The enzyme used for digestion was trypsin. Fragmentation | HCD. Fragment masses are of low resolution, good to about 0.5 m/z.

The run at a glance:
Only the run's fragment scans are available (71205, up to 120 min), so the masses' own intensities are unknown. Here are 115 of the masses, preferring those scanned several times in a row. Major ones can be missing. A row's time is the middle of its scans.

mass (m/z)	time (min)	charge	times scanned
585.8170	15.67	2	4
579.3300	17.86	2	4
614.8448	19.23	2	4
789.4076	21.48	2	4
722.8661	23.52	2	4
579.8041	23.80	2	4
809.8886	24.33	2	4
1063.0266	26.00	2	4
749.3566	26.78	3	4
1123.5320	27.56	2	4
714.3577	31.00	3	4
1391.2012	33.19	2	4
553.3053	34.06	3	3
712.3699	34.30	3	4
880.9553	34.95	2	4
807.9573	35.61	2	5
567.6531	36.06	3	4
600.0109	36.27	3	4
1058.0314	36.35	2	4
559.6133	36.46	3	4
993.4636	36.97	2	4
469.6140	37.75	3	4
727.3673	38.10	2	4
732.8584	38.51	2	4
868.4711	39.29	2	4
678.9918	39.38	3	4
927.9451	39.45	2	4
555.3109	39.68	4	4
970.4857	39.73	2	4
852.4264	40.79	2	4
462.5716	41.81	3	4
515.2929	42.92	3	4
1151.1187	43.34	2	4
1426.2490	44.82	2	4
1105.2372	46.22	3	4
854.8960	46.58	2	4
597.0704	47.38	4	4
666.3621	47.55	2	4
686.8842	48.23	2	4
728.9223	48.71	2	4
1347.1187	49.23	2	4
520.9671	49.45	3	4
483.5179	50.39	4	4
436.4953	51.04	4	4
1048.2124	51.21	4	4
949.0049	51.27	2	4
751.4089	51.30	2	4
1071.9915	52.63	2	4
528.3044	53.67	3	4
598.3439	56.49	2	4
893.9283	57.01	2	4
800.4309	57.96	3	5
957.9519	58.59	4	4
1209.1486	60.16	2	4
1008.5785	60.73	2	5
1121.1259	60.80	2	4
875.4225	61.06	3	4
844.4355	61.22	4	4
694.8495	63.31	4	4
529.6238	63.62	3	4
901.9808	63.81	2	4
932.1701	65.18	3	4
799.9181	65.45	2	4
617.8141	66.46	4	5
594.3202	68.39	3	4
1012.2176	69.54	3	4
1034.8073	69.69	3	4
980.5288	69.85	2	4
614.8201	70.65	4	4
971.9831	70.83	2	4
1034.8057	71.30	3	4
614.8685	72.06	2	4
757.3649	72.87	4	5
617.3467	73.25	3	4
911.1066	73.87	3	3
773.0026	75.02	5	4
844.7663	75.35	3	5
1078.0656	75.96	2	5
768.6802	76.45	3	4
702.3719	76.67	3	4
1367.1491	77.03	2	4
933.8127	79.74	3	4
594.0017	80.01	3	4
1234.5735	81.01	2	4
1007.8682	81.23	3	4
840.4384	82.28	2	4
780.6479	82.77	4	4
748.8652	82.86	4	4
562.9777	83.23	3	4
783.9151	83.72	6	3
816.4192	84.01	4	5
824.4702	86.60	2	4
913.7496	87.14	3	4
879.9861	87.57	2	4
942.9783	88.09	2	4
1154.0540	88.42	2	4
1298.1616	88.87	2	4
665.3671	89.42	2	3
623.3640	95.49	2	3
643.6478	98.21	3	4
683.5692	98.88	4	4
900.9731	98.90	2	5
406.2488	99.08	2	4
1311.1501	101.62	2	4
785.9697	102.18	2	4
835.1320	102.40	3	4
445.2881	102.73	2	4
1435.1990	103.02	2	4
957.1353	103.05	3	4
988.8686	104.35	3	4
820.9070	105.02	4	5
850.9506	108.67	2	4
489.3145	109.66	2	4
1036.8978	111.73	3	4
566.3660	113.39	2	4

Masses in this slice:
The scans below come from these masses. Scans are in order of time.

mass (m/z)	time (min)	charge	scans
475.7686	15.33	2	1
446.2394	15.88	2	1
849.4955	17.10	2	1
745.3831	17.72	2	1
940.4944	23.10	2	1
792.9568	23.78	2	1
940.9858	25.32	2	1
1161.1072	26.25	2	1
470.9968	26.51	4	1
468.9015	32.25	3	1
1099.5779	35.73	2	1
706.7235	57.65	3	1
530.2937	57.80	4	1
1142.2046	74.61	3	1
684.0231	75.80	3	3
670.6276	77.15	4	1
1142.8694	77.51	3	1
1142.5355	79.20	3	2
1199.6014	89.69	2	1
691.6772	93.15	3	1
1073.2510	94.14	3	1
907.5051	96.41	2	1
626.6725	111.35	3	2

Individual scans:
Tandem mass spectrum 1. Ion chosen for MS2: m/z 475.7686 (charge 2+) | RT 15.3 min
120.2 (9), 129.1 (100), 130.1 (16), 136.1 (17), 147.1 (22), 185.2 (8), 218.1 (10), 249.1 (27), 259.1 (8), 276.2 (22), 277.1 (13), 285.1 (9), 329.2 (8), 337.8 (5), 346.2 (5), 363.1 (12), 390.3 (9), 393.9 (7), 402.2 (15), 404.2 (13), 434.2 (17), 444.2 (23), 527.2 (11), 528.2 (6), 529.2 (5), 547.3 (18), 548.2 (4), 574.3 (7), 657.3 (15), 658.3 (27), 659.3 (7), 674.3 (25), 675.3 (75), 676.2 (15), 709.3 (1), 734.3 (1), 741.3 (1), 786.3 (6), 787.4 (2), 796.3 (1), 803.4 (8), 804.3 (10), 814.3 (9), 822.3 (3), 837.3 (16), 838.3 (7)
Rank 1: FKQIASEK (prob. 99%)
Fragment assignments:
y(1)-H2O 129.1
y(1) 147.1
y(4)++ 218.1
b(2)-NH3 or y(2)-NH3 259.1
b(2) or y(2) 276.2
y(3)-NH3 346.2
y(3) 363.1
y(7)++ 402.2
b(3) 404.2
y(4) 434.2
y(5) 547.3
y(5) 13C 548.2
b(6)-H2O or y(6)-H2O 657.3
y(6)-NH3 or b(6)-NH3 658.3
y(6) 675.3
y(6) 13C 676.2
y(7) 803.4
b(7) 804.3

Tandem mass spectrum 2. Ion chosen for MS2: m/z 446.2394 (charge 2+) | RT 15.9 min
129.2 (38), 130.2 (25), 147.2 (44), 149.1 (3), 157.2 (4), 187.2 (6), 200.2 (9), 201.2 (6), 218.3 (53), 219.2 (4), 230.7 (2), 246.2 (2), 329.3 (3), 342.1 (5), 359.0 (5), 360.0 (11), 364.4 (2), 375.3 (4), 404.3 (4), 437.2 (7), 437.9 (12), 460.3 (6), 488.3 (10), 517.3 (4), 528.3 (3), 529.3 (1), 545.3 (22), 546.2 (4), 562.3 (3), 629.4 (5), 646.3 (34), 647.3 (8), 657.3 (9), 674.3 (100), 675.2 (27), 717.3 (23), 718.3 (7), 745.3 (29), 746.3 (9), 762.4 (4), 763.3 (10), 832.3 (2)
Rank 1: RMSIGEAK (prob. 99%)
Fragment assignments:
a(1) 129.2
y(1) 147.2
y(2)-H2O 200.2
y(2) 218.3
y(3)-H2O 329.3
b(3) 375.3
y(4) 404.3
parent-H2O++ 437.2
a(4) 460.3
b(4) 488.3
b(5)-NH3 528.3
b(5)-NH3 13C 529.3
b(5) 545.3
b(5) 13C 546.2
b(6)-NH3 657.3
b(6) 674.3
b(6) 13C 675.2
y(7)-H2O or a(7) 717.3
b(7) 745.3
b(7) 13C 746.3

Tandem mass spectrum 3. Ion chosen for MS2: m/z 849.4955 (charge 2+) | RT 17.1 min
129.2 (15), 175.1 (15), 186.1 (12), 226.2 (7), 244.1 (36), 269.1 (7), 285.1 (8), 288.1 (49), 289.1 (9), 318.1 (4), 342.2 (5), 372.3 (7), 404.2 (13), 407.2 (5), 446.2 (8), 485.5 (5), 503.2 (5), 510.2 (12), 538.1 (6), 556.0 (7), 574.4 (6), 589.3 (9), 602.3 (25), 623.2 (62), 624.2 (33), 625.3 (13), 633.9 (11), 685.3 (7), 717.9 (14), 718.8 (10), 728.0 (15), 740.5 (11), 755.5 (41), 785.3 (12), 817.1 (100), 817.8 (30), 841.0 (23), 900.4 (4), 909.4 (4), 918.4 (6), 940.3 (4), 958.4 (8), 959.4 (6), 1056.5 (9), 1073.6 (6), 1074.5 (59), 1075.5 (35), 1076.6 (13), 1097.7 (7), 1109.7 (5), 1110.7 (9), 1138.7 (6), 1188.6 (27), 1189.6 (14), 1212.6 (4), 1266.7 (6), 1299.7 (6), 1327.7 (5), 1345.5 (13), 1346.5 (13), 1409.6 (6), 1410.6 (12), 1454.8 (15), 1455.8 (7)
Rank 1: STPLSDTKKPSALKPK (prob. 99%)
Fragment assignments:
y(1)-H2O 129.2
y(2)-H2O 226.2
y(2) 244.1
b(3)-NH3 269.1
y(3) 372.3
y(4) 485.5
b(7)-NH3 685.3
b(14)++ 728.0
y(7) 740.5
y(14)++ 755.5
b(9)-H2O 940.3
b(9) 958.4
b(9) 13C 959.4
y(10) 1097.7
y(11) 1212.6
y(12) 1299.7
b(14) 1454.8
b(14) 13C 1455.8

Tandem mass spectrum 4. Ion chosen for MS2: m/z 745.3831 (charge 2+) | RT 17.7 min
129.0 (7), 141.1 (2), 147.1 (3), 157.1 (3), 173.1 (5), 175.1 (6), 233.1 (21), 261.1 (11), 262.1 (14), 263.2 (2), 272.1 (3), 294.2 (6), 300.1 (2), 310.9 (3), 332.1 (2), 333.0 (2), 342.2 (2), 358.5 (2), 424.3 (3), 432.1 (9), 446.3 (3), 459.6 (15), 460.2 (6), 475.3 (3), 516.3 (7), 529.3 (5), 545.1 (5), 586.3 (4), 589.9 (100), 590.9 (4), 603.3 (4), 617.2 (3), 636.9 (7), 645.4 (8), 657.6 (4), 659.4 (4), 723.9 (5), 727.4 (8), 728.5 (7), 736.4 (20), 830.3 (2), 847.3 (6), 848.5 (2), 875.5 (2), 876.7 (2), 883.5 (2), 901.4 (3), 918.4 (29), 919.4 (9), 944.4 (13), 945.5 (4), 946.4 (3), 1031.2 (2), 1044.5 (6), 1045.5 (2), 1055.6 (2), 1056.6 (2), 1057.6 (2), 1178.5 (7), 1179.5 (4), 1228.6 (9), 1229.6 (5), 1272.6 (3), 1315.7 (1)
Rank 1: [+42.0106]-MSVVISDAWRQR (prob. 99%)
Fragment assignments:
y(1)-H2O 157.1
y(1) 175.1
a(2) 233.1
b(2) 261.1
a(3) 332.1
b(3)-H2O 342.2
y(4) 645.4
b(6) 659.4
parent-H2O++ 736.4
y(7)-NH3 901.4
y(7) 918.4
y(7) 13C 919.4
b(11) 1315.7

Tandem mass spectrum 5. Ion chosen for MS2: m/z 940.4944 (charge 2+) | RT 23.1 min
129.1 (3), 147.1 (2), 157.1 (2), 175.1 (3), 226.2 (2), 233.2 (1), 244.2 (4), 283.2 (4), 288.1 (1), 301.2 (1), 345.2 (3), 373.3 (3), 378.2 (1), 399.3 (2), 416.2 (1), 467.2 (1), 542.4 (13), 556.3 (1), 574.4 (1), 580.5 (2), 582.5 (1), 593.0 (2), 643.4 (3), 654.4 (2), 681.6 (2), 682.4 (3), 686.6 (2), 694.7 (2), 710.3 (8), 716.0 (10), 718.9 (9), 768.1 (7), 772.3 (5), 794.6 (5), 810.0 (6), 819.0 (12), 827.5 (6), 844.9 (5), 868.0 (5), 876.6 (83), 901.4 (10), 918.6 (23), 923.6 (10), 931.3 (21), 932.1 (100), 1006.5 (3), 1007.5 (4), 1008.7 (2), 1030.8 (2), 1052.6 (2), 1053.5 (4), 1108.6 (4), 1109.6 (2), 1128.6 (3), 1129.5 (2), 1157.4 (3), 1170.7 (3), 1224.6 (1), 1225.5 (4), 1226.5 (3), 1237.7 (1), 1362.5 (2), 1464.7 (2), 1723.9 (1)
Rank 1: RMQLNEELRHEVTPK (prob. 99%)
Fragment assignments:
y(1) 147.1
y(2) 244.2
b(2) 288.1
y(3) 345.2
b(3)-NH3 399.3
b(3) 416.2
y(5)-NH3 556.3
b(5) 643.4
b(10)++ 654.4
y(6) 710.3
b(11)++ 718.9
b(6) 772.3
b(13)++ 819.0
b(7) 901.4
parent-H2O++ 931.3
y(9) 1108.6
y(9) 13C 1109.6
b(9) 1170.7

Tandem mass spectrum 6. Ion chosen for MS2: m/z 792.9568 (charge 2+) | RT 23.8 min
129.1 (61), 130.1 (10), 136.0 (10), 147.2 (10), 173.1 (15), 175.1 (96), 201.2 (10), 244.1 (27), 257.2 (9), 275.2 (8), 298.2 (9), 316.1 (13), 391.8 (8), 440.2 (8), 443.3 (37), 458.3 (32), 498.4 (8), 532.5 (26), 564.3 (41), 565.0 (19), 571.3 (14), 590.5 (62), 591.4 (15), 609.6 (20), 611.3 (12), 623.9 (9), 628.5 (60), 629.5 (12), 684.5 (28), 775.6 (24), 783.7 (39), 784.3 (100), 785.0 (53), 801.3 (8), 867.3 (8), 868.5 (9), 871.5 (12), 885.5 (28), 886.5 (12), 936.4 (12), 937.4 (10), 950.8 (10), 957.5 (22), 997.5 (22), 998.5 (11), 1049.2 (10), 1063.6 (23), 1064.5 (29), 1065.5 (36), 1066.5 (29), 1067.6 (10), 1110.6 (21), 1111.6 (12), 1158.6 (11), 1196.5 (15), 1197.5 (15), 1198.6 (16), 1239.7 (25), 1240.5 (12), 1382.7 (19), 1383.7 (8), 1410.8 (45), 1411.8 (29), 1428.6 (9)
Rank 1: SLKEIETRPGSIVR (prob. 99%)
Fragment assignments:
a(2) 173.1
y(1) 175.1
b(2) 201.2
y(2)-NH3 257.2
b(4)-H2O 440.2
y(8)++ 443.3
b(4) 458.3
y(10)++ 564.3
b(5) 571.3
y(6)-NH3 611.3
y(6) 628.5
y(6) 13C 629.5
parent-H2O++ 783.7
b(7) 801.3
y(8)-H2O 867.3
y(8)-NH3 868.5
y(8) 885.5
y(8) 13C 886.5
b(8) 957.5
y(9)-NH3 997.5
y(9)-NH3 13C 998.5
y(10)-NH3 1110.6
b(11) 1198.6
y(11)-NH3 1239.7
y(11)-NH3 13C 1240.5
a(13) 1382.7
b(13) 1410.8
b(13) 13C 1411.8

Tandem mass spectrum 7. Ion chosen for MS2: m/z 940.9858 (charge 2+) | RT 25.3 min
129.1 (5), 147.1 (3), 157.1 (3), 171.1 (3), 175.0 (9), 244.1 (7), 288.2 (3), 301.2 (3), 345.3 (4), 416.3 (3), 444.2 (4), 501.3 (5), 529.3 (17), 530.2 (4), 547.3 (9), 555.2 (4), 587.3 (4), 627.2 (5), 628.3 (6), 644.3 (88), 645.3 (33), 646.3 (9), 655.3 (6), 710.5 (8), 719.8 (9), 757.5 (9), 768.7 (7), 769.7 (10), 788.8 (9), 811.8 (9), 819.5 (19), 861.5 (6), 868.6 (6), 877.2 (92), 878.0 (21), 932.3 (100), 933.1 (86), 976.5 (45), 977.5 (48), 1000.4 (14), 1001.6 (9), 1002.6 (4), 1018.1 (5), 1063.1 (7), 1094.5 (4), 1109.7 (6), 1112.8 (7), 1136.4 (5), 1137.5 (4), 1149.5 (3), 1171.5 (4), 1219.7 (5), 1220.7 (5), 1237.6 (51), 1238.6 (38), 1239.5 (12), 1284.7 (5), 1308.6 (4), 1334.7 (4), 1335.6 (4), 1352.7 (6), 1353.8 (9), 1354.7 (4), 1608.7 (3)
Compared with scan 5, the neutral mass is about 0.98 Da heavier. Shared peaks include scan 5's b(2), b(3), b(13)++, y(1), y(2), y(3) and y(6).
Rank 1: RMQLN[+0.9840]EELRHEVTPK (prob. 99%)
Fragment assignments:
y(1) 147.1
y(2) 244.1
b(2) 288.2
y(3) 345.3
b(3) 416.3
y(4) 444.2
a(4) 501.3
b(4) 529.3
b(4) 13C 530.2
b(5)-NH3 627.2
b(5) 644.3
b(5) 13C 645.3
y(6) 710.5
b(11)++ 719.8
b(13)++ 819.5
parent-H2O++ 932.3
b(9) 1171.5
y(10)-H2O 1219.7
y(10)-NH3 1220.7
y(10) 1237.6
y(10) 13C 1238.6
b(10) 1308.6
y(11)-H2O 1334.7
y(11) 1352.7

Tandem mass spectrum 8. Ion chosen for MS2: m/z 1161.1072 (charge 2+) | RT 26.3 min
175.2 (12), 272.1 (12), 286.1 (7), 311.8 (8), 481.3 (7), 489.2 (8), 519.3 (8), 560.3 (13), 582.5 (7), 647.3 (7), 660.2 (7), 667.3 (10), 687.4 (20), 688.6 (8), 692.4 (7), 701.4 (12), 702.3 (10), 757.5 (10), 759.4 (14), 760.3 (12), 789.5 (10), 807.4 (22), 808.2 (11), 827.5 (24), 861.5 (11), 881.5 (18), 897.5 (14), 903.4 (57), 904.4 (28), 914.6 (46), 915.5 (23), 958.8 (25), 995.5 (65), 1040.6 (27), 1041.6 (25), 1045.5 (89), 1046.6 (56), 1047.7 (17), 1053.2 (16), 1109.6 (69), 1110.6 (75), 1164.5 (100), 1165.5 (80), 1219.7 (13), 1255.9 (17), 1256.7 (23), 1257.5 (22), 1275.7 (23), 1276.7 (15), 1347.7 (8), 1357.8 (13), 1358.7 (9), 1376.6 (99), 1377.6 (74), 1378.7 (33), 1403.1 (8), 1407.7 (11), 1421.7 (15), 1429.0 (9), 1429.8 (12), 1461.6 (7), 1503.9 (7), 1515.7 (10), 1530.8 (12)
Rank 1: none found

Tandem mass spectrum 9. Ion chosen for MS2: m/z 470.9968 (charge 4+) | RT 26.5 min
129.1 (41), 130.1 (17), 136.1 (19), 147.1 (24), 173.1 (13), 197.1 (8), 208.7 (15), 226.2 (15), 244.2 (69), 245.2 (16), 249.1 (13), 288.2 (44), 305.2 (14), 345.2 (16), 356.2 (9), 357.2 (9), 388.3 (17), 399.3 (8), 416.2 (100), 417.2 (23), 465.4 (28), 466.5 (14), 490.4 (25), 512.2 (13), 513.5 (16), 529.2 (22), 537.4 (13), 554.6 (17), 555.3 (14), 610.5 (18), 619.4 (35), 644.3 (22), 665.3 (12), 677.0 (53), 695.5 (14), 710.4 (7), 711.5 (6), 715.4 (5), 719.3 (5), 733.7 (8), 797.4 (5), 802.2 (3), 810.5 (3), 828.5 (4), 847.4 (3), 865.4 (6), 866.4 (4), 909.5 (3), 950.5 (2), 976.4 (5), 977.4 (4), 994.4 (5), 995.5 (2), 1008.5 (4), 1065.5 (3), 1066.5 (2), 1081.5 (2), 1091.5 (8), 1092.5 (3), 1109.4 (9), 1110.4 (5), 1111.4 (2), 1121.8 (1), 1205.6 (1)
The same neutral mass as scan 7, at another charge. The peaks in common include scan 7's b(2), b(3), b(4), b(5), y(1), y(2), y(3) and y(6).
Rank 1: RMQLN[+0.9840]EELRHEVTPK (prob. 98%)
Fragment assignments:
a(1) or y(1)-H2O 129.1
y(1) 147.1
y(3)++ 173.1
b(3)++ 208.7
y(2)-H2O 226.2
y(2) 244.2
b(2) 288.2
y(3) 345.2
a(3) 388.3
b(3)-NH3 399.3
b(3) 416.2
b(3) 13C 417.2
y(8)++ 490.4
b(4)-NH3 512.2
b(4) 529.2
y(9)++ 554.6
y(10)-H2O++ 610.5
y(10)++ 619.4
b(5) 644.3
y(11)++ 677.0
y(6) 710.4
b(11)++ 719.3
y(12)++ 733.7
y(13)++ 797.4
b(13)-H2O++ 810.5

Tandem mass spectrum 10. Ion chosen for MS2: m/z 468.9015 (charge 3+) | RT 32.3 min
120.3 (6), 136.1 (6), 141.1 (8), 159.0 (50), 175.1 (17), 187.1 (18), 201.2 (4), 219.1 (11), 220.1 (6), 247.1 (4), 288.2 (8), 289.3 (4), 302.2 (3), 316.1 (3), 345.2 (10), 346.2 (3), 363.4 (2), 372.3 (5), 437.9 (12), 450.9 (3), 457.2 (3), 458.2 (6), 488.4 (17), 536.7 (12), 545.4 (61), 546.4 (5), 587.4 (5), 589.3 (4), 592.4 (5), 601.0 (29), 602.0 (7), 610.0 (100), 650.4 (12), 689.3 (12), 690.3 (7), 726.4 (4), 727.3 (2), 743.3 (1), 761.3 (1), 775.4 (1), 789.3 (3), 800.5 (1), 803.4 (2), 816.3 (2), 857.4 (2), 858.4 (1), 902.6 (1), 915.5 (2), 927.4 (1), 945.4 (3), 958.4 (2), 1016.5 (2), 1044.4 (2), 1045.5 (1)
Rank 1: DAENTMRELAVR (prob. 99%)
Fragment assignments:
a(2) 159.0
y(1) 175.1
b(2) 187.1
a(3) 288.2
b(3) 316.1
y(3) 345.2
y(6)-H2O++ 363.4
y(6)++ 372.3
y(7)++ 437.9
y(4) 458.2
y(8)++ 488.4
y(9)-H2O++ or y(9)-NH3++ 536.7
y(9)++ 545.4
y(5) 587.4
y(10)-H2O++ 601.0
y(10)++ 610.0
y(6)-NH3 726.4
y(6)-NH3 13C 727.3

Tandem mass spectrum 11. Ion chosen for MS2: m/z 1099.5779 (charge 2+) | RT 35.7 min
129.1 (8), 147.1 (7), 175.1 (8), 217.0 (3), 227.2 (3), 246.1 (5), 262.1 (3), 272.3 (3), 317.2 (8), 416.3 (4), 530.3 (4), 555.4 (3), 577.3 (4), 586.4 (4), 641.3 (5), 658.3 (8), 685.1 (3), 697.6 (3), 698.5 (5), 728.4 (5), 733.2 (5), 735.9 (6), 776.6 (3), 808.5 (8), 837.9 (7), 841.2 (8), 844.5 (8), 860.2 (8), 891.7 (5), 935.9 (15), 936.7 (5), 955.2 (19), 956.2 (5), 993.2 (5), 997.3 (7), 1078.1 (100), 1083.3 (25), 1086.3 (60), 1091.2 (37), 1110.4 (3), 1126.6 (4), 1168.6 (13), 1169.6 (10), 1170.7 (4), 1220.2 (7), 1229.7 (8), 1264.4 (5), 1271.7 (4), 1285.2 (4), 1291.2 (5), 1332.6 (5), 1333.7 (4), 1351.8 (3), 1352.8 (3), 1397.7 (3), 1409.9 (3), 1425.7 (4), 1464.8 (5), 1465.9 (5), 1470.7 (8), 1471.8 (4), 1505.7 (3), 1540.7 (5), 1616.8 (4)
Rank 1: [+43.0058]-VASKLADLRGQNEDQNVGIK (prob. 75%) / VASK[+43.0058]LADLRGQNEDQNVGIK (prob. 5%)
These differ only in where the modification sits.
Fragment assignments, assuming the first:
y(1)-H2O 129.1
y(1) 147.1
y(3) 317.2
y(4) 416.3
y(5) 530.3
y(6)-NH3 641.3
y(6) 658.3
b(7) 728.4
y(13)++ 735.9
y(18)++ 993.2
y(10)-H2O 1126.6
a(13) 1397.7
b(13) 1425.7
y(13) 1470.7
y(13) 13C 1471.8
b(14) 1540.7

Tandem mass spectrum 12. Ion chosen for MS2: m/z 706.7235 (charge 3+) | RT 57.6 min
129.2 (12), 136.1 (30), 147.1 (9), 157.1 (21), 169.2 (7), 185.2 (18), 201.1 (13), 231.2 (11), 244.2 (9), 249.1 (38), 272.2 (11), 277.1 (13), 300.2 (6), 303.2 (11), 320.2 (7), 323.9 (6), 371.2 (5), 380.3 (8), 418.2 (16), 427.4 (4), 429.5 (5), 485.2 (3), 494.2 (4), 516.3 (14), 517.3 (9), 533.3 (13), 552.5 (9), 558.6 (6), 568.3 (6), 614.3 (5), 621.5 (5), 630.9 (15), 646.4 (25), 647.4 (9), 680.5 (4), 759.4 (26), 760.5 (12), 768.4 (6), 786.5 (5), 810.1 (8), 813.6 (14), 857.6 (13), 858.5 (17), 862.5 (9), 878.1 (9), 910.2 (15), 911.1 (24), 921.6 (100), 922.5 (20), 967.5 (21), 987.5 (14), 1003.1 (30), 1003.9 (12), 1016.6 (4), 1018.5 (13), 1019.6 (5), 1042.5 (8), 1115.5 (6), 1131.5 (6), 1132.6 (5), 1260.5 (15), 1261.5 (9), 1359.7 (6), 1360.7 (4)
Rank 1: LYSELRAQGIEVLLDDRK (prob. 99%)
Fragment assignments:
y(1)-H2O 129.2
Imm-Y 136.1
y(1) 147.1
a(2) 249.1
b(2) 277.1
y(2) 303.2
y(5)++ 323.9
y(6)++ 380.3
y(3) 418.2
y(8)++ 494.2
y(4)-NH3 516.3
y(4) 533.3
b(11)++ 630.9
y(5) 646.4
y(5) 13C 647.4
b(12)++ 680.5
y(6) 759.4
y(6) 13C 760.5
y(14)++ 813.6
y(7) 858.5
y(15)++ 878.1
y(16)++ 921.6
y(8) 987.5
y(17)++ 1003.1
b(9) 1018.5
b(9) 13C 1019.6
b(10) 1131.5
b(10) 13C 1132.6
b(11) 1260.5
b(11) 13C 1261.5
b(12) 1359.7
b(12) 13C 1360.7

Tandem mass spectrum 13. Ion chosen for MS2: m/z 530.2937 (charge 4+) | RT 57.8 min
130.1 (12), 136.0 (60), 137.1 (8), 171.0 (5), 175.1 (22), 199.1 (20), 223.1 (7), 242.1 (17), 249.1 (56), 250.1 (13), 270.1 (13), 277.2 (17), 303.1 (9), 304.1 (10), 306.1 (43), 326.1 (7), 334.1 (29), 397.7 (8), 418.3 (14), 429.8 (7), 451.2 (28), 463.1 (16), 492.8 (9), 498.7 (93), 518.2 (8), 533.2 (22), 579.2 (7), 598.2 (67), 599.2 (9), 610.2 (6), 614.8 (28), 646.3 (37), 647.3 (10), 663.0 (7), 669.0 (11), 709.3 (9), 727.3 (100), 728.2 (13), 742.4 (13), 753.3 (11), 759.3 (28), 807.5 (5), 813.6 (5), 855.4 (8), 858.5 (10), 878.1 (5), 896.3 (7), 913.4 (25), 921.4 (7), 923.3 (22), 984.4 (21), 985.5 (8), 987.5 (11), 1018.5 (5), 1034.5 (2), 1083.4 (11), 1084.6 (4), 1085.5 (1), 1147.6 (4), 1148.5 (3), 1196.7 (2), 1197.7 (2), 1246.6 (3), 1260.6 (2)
Same neutral mass as scan 12, at another charge and at about the same time. Recurring here: scan 12's y(4), y(5), y(6), y(7), y(8), y(14)++, y(15)++ and y(16)++.
Rank 1: LYSELRAQGIEVLLDDRK (prob. 99%)
Fragment assignments:
Imm-Y 136.0
a(2) 249.1
b(2) 277.2
y(2) 303.1
y(3) 418.3
y(7)++ 429.8
y(4) 533.2
y(10)++ 579.2
y(16)+++ 614.8
y(5) 646.3
y(5) 13C 647.3
y(6)-NH3 742.4
y(6) 759.3
y(14)++ 813.6
y(7) 858.5
y(15)++ 878.1
y(16)++ 921.4
y(8) 987.5
b(9) 1018.5
b(11) 1260.6

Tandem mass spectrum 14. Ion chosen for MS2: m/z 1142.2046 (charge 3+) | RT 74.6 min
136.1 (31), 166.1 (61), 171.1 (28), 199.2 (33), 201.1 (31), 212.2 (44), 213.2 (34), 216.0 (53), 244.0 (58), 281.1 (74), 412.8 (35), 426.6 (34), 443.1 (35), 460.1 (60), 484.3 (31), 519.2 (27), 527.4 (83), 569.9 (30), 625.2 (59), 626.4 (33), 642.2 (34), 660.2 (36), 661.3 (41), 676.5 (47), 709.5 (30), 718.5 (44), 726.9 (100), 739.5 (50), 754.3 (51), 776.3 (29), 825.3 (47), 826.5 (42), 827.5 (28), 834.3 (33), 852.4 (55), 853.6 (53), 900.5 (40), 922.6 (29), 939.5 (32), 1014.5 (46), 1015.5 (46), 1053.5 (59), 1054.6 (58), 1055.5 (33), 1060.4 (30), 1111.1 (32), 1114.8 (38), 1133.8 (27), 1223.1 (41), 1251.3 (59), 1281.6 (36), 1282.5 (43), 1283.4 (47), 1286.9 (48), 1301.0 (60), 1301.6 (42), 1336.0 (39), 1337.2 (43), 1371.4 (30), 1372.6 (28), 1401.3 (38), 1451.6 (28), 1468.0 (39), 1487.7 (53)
Rank 1: KVRELLLSNPNSTPDFSVDDSEGVAETNEDF (prob. 99%)
Fragment assignments:
y(1) 166.1
y(2) 281.1
b(9)++ 527.4
y(5) 625.2
b(12)++ 676.5
b(13)++ 726.9
b(6) 739.5
y(6) 754.3
y(7) 825.3
b(8)-NH3 922.6
b(8) 939.5
b(9) 1053.5
b(20)++ 1114.8
b(10)-NH3 1133.8
b(23)++ 1251.3
b(24)++ 1301.0
b(25)++ 1336.0
b(27)++ 1451.6

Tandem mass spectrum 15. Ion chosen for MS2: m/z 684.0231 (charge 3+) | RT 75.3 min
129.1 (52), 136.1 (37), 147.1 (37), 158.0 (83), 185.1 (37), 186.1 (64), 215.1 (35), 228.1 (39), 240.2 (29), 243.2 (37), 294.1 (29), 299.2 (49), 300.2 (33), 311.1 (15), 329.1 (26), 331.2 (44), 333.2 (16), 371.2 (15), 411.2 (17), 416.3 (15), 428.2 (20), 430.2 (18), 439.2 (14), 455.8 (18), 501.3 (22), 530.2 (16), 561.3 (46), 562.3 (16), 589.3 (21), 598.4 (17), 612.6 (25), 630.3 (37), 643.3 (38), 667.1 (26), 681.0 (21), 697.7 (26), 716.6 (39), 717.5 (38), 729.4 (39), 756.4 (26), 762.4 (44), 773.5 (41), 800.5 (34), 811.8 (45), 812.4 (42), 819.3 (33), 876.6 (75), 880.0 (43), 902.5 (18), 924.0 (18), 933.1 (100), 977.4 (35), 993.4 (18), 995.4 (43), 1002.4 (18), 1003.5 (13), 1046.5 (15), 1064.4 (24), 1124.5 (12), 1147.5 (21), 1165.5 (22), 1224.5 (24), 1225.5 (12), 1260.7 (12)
Rank 1: NALEVEGLTKGFDN[+0.9840]GPLFK (prob. 95%)
Fragment assignments:
y(1)-H2O 129.1
y(1) 147.1
a(2) 158.0
b(2) 186.1
y(2) 294.1
b(3) 299.2
b(4)-NH3 411.2
b(4) 428.2
y(5) 561.3
b(12)++ 630.3
y(13)++ 697.7
y(14)++ 762.4
y(15)++ 811.8
y(16)++ 876.6
y(17)-H2O++ 924.0
y(17)++ 933.1
y(9) 995.4
y(11) 1224.5
y(11) 13C 1225.5

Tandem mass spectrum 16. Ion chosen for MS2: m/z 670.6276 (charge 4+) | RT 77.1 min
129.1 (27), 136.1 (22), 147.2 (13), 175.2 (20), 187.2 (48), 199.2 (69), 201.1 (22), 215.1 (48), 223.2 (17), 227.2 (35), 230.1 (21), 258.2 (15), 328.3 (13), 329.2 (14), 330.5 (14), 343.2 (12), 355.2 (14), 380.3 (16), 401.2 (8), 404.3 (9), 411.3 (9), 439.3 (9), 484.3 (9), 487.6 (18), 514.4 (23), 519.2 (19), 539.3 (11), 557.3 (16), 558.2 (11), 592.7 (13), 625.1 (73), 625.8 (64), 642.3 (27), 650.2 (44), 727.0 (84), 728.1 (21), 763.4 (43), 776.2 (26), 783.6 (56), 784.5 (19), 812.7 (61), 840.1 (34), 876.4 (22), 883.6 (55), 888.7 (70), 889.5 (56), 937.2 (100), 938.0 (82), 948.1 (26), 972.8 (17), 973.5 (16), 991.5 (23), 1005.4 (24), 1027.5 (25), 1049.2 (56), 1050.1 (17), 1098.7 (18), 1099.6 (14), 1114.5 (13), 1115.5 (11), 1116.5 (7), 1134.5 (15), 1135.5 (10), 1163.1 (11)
Rank 1: LLQEVDSESLLIALKGAEQPLREK (prob. 99%)
Fragment assignments:
y(1)-H2O 129.1
y(1) 147.2
a(2) 199.2
b(2) 227.2
y(2)-H2O 258.2
b(3) 355.2
b(4) 484.3
y(9)++ 514.4
y(5) 642.3
y(13)++ 727.0
b(14)++ 763.4
y(14)++ 783.6
y(15)++ 840.1
y(16)++ 883.6
y(17)++ 948.1
y(18)++ 991.5
y(9) 1027.5
y(19)++ 1049.2
y(20)++ 1098.7
b(10) 1114.5
b(10) 13C 1115.5
y(21)++ 1163.1

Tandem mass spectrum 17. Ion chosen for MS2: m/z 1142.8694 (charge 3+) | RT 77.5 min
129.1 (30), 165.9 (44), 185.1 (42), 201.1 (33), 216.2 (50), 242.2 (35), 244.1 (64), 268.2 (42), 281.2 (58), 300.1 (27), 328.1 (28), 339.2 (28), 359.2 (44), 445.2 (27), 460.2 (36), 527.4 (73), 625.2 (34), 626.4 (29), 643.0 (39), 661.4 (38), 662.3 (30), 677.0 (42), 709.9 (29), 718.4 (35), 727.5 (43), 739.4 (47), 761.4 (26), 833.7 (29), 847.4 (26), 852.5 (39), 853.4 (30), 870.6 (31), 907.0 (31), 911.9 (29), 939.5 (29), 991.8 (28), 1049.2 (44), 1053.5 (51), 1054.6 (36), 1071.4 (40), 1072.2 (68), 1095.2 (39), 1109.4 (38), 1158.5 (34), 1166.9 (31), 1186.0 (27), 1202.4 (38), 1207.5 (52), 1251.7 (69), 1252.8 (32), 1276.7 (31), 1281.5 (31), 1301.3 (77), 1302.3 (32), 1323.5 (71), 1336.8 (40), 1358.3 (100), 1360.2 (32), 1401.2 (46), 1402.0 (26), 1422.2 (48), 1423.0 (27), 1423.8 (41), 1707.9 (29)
Rank 1: KVRELLLSN[+0.9840]PNSTPDFSVDDSEGVAETNEDF selected as M+1 (prob. 50%) / KVRELLLSNPN[+0.9840]STPDFSVDDSEGVAETNEDF selected as M+1 (prob. 40%)
Fragment assignments, assuming the first:
y(1) 165.9
y(2) 281.2
y(5) 625.2
b(12)++ 677.0
b(13)++ 727.5
b(6) 739.4
b(15)++ 833.7
b(7) 852.5
b(16)++ 907.0
b(8) 939.5
b(21)++ 1158.5
b(23)++ 1251.7
b(24)++ 1301.3
b(25)++ 1336.8
b(26)++ 1401.2

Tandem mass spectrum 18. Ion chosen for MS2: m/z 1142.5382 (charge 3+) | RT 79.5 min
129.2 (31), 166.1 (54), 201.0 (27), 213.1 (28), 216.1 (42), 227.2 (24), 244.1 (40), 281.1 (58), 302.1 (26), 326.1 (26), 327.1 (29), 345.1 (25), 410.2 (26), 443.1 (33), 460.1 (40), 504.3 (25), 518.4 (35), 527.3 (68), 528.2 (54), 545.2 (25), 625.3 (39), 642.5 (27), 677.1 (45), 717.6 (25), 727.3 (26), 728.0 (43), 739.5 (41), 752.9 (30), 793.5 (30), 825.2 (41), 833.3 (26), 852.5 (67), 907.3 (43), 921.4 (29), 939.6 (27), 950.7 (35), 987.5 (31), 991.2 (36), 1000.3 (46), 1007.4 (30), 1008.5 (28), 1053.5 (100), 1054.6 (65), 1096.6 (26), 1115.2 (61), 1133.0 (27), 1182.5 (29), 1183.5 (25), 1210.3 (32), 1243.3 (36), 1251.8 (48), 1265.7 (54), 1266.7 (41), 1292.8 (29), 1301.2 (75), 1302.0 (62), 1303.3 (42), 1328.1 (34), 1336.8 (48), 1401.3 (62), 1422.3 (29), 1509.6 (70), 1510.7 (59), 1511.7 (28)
Against scan 14, the neutral mass is about 1.00 Da heavier. Recurring here: that scan's b(13)++, b(20)++, b(23)++, b(24)++, y(1), y(2), y(5) and y(7).
Rank 1: KVRELLLSNPN[+0.9840]STPDFSVDDSEGVAETNEDF (prob. 60%) / KVRELLLSN[+0.9840]PNSTPDFSVDDSEGVAETNEDF (prob. 35%)
These differ only in where the modification sits.
Fragment assignments, assuming the first:
y(1) 166.1
y(2) 281.1
y(3) 410.2
b(9)++ 527.3
y(5) 625.3
b(12)++ 677.1
b(13)++ 727.3
b(6) 739.5
y(7) 825.2
b(15)++ 833.3
b(7) 852.5
b(16)++ 907.3
b(8) 939.6
b(17)++ 950.7
b(18)++ 1000.3
b(9) 1053.5
b(9) 13C 1054.6
b(20)++ 1115.2
b(23)++ 1251.8
b(11) 1265.7
b(11) 13C 1266.7
b(24)++ 1301.2
b(25)++ 1336.8
b(26)++ 1401.3

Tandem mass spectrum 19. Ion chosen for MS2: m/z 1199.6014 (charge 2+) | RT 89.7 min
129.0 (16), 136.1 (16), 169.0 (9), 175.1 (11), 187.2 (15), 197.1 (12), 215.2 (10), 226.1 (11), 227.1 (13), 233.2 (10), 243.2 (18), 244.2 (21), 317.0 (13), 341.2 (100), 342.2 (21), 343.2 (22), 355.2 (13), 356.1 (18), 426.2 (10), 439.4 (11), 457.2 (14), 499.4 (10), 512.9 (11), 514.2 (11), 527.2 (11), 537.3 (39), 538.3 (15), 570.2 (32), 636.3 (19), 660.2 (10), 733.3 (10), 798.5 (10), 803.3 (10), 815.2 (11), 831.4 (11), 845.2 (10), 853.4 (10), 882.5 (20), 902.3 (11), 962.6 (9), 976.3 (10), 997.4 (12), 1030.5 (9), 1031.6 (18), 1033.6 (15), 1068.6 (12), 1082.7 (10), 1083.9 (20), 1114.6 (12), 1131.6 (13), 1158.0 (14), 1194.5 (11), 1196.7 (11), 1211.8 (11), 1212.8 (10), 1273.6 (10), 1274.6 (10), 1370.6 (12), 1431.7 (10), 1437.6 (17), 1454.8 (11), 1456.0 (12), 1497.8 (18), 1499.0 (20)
Rank 1: TIQNLYDLDEDDDIVVPVPPK (prob. 99%)
Fragment assignments:
y(1)-H2O 129.0
Imm-Y 136.1
a(2) 187.2
b(2)-H2O 197.1
b(2) 215.2
y(2)-H2O 226.1
y(2) 244.2
y(3) 341.2
b(3) 343.2
b(4) 457.2
y(5) 537.3
y(5) 13C 538.3
b(5) 570.2
y(6) 636.3
b(6) 733.3
b(7)-NH3 or y(8)-NH3 831.4
y(13) 1437.6

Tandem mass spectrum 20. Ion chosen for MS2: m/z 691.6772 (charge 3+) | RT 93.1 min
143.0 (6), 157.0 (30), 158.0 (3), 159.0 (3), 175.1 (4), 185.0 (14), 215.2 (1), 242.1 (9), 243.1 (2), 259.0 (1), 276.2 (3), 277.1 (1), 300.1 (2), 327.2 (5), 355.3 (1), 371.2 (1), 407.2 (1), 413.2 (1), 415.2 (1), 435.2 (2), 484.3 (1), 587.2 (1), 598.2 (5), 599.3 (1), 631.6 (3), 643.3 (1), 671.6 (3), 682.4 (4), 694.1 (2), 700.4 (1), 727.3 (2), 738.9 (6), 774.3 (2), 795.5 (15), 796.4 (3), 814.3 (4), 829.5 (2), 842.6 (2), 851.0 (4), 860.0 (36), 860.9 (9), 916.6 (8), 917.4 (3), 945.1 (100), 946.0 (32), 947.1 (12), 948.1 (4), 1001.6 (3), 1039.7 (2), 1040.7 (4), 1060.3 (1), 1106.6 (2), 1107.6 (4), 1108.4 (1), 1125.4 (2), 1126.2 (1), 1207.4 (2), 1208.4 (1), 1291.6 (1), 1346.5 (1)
Rank 1: ALGIELLRFDMSEYMER (prob. 99%)
Fragment assignments:
a(2) or y(1)-H2O 157.0
y(1) 175.1
b(2) 185.0
b(3) 242.1
a(4) 327.2
y(4) 598.2
y(4) 13C 599.3
y(12)++ 795.5
y(6) 814.3
y(13)-H2O++ 851.0
y(13)++ 860.0
y(14)++ 916.6
y(15)++ 945.1
y(16)++ 1001.6
y(8) 1060.3

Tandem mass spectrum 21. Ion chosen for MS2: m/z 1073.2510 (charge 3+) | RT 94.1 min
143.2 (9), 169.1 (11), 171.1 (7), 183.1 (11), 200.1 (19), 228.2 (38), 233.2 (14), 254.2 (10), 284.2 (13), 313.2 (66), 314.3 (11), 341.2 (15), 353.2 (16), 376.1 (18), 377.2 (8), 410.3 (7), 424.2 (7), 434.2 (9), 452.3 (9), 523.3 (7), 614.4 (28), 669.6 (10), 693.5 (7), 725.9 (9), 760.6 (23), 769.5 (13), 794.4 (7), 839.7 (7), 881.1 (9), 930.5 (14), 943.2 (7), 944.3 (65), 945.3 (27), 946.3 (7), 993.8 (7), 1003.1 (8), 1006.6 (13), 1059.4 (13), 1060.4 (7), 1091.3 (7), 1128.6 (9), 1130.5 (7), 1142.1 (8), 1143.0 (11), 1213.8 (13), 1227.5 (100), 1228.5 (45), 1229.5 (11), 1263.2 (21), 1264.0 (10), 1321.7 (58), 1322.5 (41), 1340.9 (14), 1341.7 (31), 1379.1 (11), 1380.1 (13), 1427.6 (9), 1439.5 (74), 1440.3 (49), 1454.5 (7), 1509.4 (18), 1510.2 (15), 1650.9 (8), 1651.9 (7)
Rank 1: LGGIPVGVVAVETRTVELSIPADPANLDSEAK (prob. 99%)
Fragment assignments:
a(2) 143.2
b(2) 171.1
a(3) or y(2)-H2O 200.1
b(3) 228.2
a(4) 313.2
b(4) 341.2
a(5) 410.3
y(8)++ 424.2
y(4) 434.2
y(12)++ 614.4
b(8) 693.5
b(15)++ 725.9
b(17)++ 839.7
b(19)-H2O++ 930.5
y(9) 944.3
y(9) 13C 945.3
y(10) 1059.4
y(10) 13C 1060.4
y(21)++ or b(23)-H2O++ 1128.6
y(11) 1130.5
y(23)++ 1213.8
y(12) 1227.5
y(12) 13C 1228.5
y(24)++ 1263.2
y(13) or y(26)++ 1340.9
y(14) 1427.6
y(28)++ 1439.5

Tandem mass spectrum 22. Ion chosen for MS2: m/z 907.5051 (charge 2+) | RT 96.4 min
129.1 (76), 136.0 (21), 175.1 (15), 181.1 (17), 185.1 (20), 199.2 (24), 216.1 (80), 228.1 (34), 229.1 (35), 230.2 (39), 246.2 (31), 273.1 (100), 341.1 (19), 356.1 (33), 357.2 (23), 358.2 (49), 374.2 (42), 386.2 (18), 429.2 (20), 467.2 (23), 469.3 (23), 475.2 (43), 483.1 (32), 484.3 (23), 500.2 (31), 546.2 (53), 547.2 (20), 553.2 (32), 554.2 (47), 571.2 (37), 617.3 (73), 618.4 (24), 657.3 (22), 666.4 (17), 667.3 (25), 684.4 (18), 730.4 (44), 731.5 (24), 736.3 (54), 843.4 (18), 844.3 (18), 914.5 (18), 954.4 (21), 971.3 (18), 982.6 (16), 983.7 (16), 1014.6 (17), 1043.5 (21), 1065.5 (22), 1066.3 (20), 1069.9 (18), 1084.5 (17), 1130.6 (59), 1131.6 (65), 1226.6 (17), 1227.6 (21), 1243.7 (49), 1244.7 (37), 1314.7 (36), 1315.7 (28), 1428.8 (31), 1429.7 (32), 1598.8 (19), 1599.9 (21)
Rank 1: SQGLNALSEAIIAATKQV (prob. 99%)
Fragment assignments:
b(2) 216.1
y(2)-H2O 228.1
y(2) 246.2
b(3) 273.1
y(3)-H2O 356.1
a(4) 358.2
y(3) 374.2
b(4) 386.2
y(4) 475.2
b(5)-NH3 483.1
b(5) 500.2
y(5) 546.2
y(5) 13C 547.2
b(6)-H2O 553.2
b(6)-NH3 554.2
b(6) 571.2
y(6) 617.3
y(6) 13C 618.4
b(7)-H2O 666.4
b(7)-NH3 667.3
b(7) 684.4
y(7) 730.4
y(7) 13C 731.5
y(8) 843.4
y(9) 914.5
b(10)-NH3 954.4
b(10) 971.3
y(10) 1043.5
b(11) 1084.5
y(11) 1130.6
y(12)-NH3 1226.6
y(12) 1243.7
y(12) 13C 1244.7
y(13) 1314.7
y(13) 13C 1315.7
y(14) 1428.8
y(14) 13C 1429.7
y(16) 1598.8
y(16) 13C 1599.9

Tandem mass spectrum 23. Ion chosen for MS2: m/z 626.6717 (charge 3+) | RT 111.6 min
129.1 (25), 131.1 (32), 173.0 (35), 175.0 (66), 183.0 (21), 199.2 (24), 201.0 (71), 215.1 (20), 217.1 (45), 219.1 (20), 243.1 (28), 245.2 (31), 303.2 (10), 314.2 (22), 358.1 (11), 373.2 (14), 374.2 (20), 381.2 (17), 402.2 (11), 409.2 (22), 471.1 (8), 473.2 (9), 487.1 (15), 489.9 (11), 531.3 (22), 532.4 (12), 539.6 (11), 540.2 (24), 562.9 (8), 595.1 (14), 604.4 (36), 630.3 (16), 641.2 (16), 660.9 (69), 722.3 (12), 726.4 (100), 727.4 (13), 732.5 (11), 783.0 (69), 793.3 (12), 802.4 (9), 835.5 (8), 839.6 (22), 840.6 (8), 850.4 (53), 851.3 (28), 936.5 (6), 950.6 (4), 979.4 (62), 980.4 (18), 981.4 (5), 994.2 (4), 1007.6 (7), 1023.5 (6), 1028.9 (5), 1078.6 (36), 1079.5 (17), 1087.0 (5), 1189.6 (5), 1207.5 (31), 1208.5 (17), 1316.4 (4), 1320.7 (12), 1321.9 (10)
Rank 1: EAIIMLEVEGYVEVRK (prob. 99%)
Fragment assignments:
y(1)-H2O 129.1
a(2) 173.0
b(2)-H2O 183.0
b(2) 201.0
y(2) 303.2
b(3) 314.2
y(3) 402.2
b(4)-H2O 409.2
y(4) 531.3
y(9)++ 539.6
y(10)++ 604.4
y(5) 630.3
y(11)++ 660.9
y(12)++ 726.4
y(13)++ 783.0
y(6) 793.3
y(14)++ 839.6
y(7) 850.4
y(7) 13C 851.3
y(8) 979.4
y(8) 13C 980.4
y(9) 1078.6
y(9) 13C 1079.5
y(10)-H2O 1189.6
y(10) 1207.5
y(10) 13C 1208.5
y(11) 1320.7

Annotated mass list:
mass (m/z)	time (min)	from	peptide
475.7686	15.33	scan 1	FKQIASEK
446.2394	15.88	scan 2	RMSIGEAK
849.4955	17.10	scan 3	STPLSDTKKPSALKPK
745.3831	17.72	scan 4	[+42.0106]-MSVVISDAWRQR
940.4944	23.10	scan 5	RMQLNEELRHEVTPK
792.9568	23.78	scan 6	SLKEIETRPGSIVR
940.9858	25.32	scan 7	RMQLN[+0.9840]EELRHEVTPK
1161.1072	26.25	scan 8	unknown
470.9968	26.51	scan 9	RMQLN[+0.9840]EELRHEVTPK
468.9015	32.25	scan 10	DAENTMRELAVR
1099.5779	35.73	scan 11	[+43.0058]-VASKLADLRGQNEDQNVGIK (site uncertain)
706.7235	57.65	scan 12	LYSELRAQGIEVLLDDRK
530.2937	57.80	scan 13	LYSELRAQGIEVLLDDRK
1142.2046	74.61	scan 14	KVRELLLSNPNSTPDFSVDDSEGVAETNEDF
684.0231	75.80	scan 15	NALEVEGLTKGFDN[+0.9840]GPLFK
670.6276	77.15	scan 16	LLQEVDSESLLIALKGAEQPLREK
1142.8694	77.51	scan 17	KVRELLLSN[+0.9840]PNSTPDFSVDDSEGVAETNEDF selected as M+1 (uncertain)
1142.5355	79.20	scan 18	KVRELLLSNPN[+0.9840]STPDFSVDDSEGVAETNEDF (site uncertain)
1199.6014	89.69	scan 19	TIQNLYDLDEDDDIVVPVPPK
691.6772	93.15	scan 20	ALGIELLRFDMSEYMER
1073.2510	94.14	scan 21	LGGIPVGVVAVETRTVELSIPADPANLDSEAK
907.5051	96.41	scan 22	SQGLNALSEAIIAATKQV
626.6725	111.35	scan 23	EAIIMLEVEGYVEVRK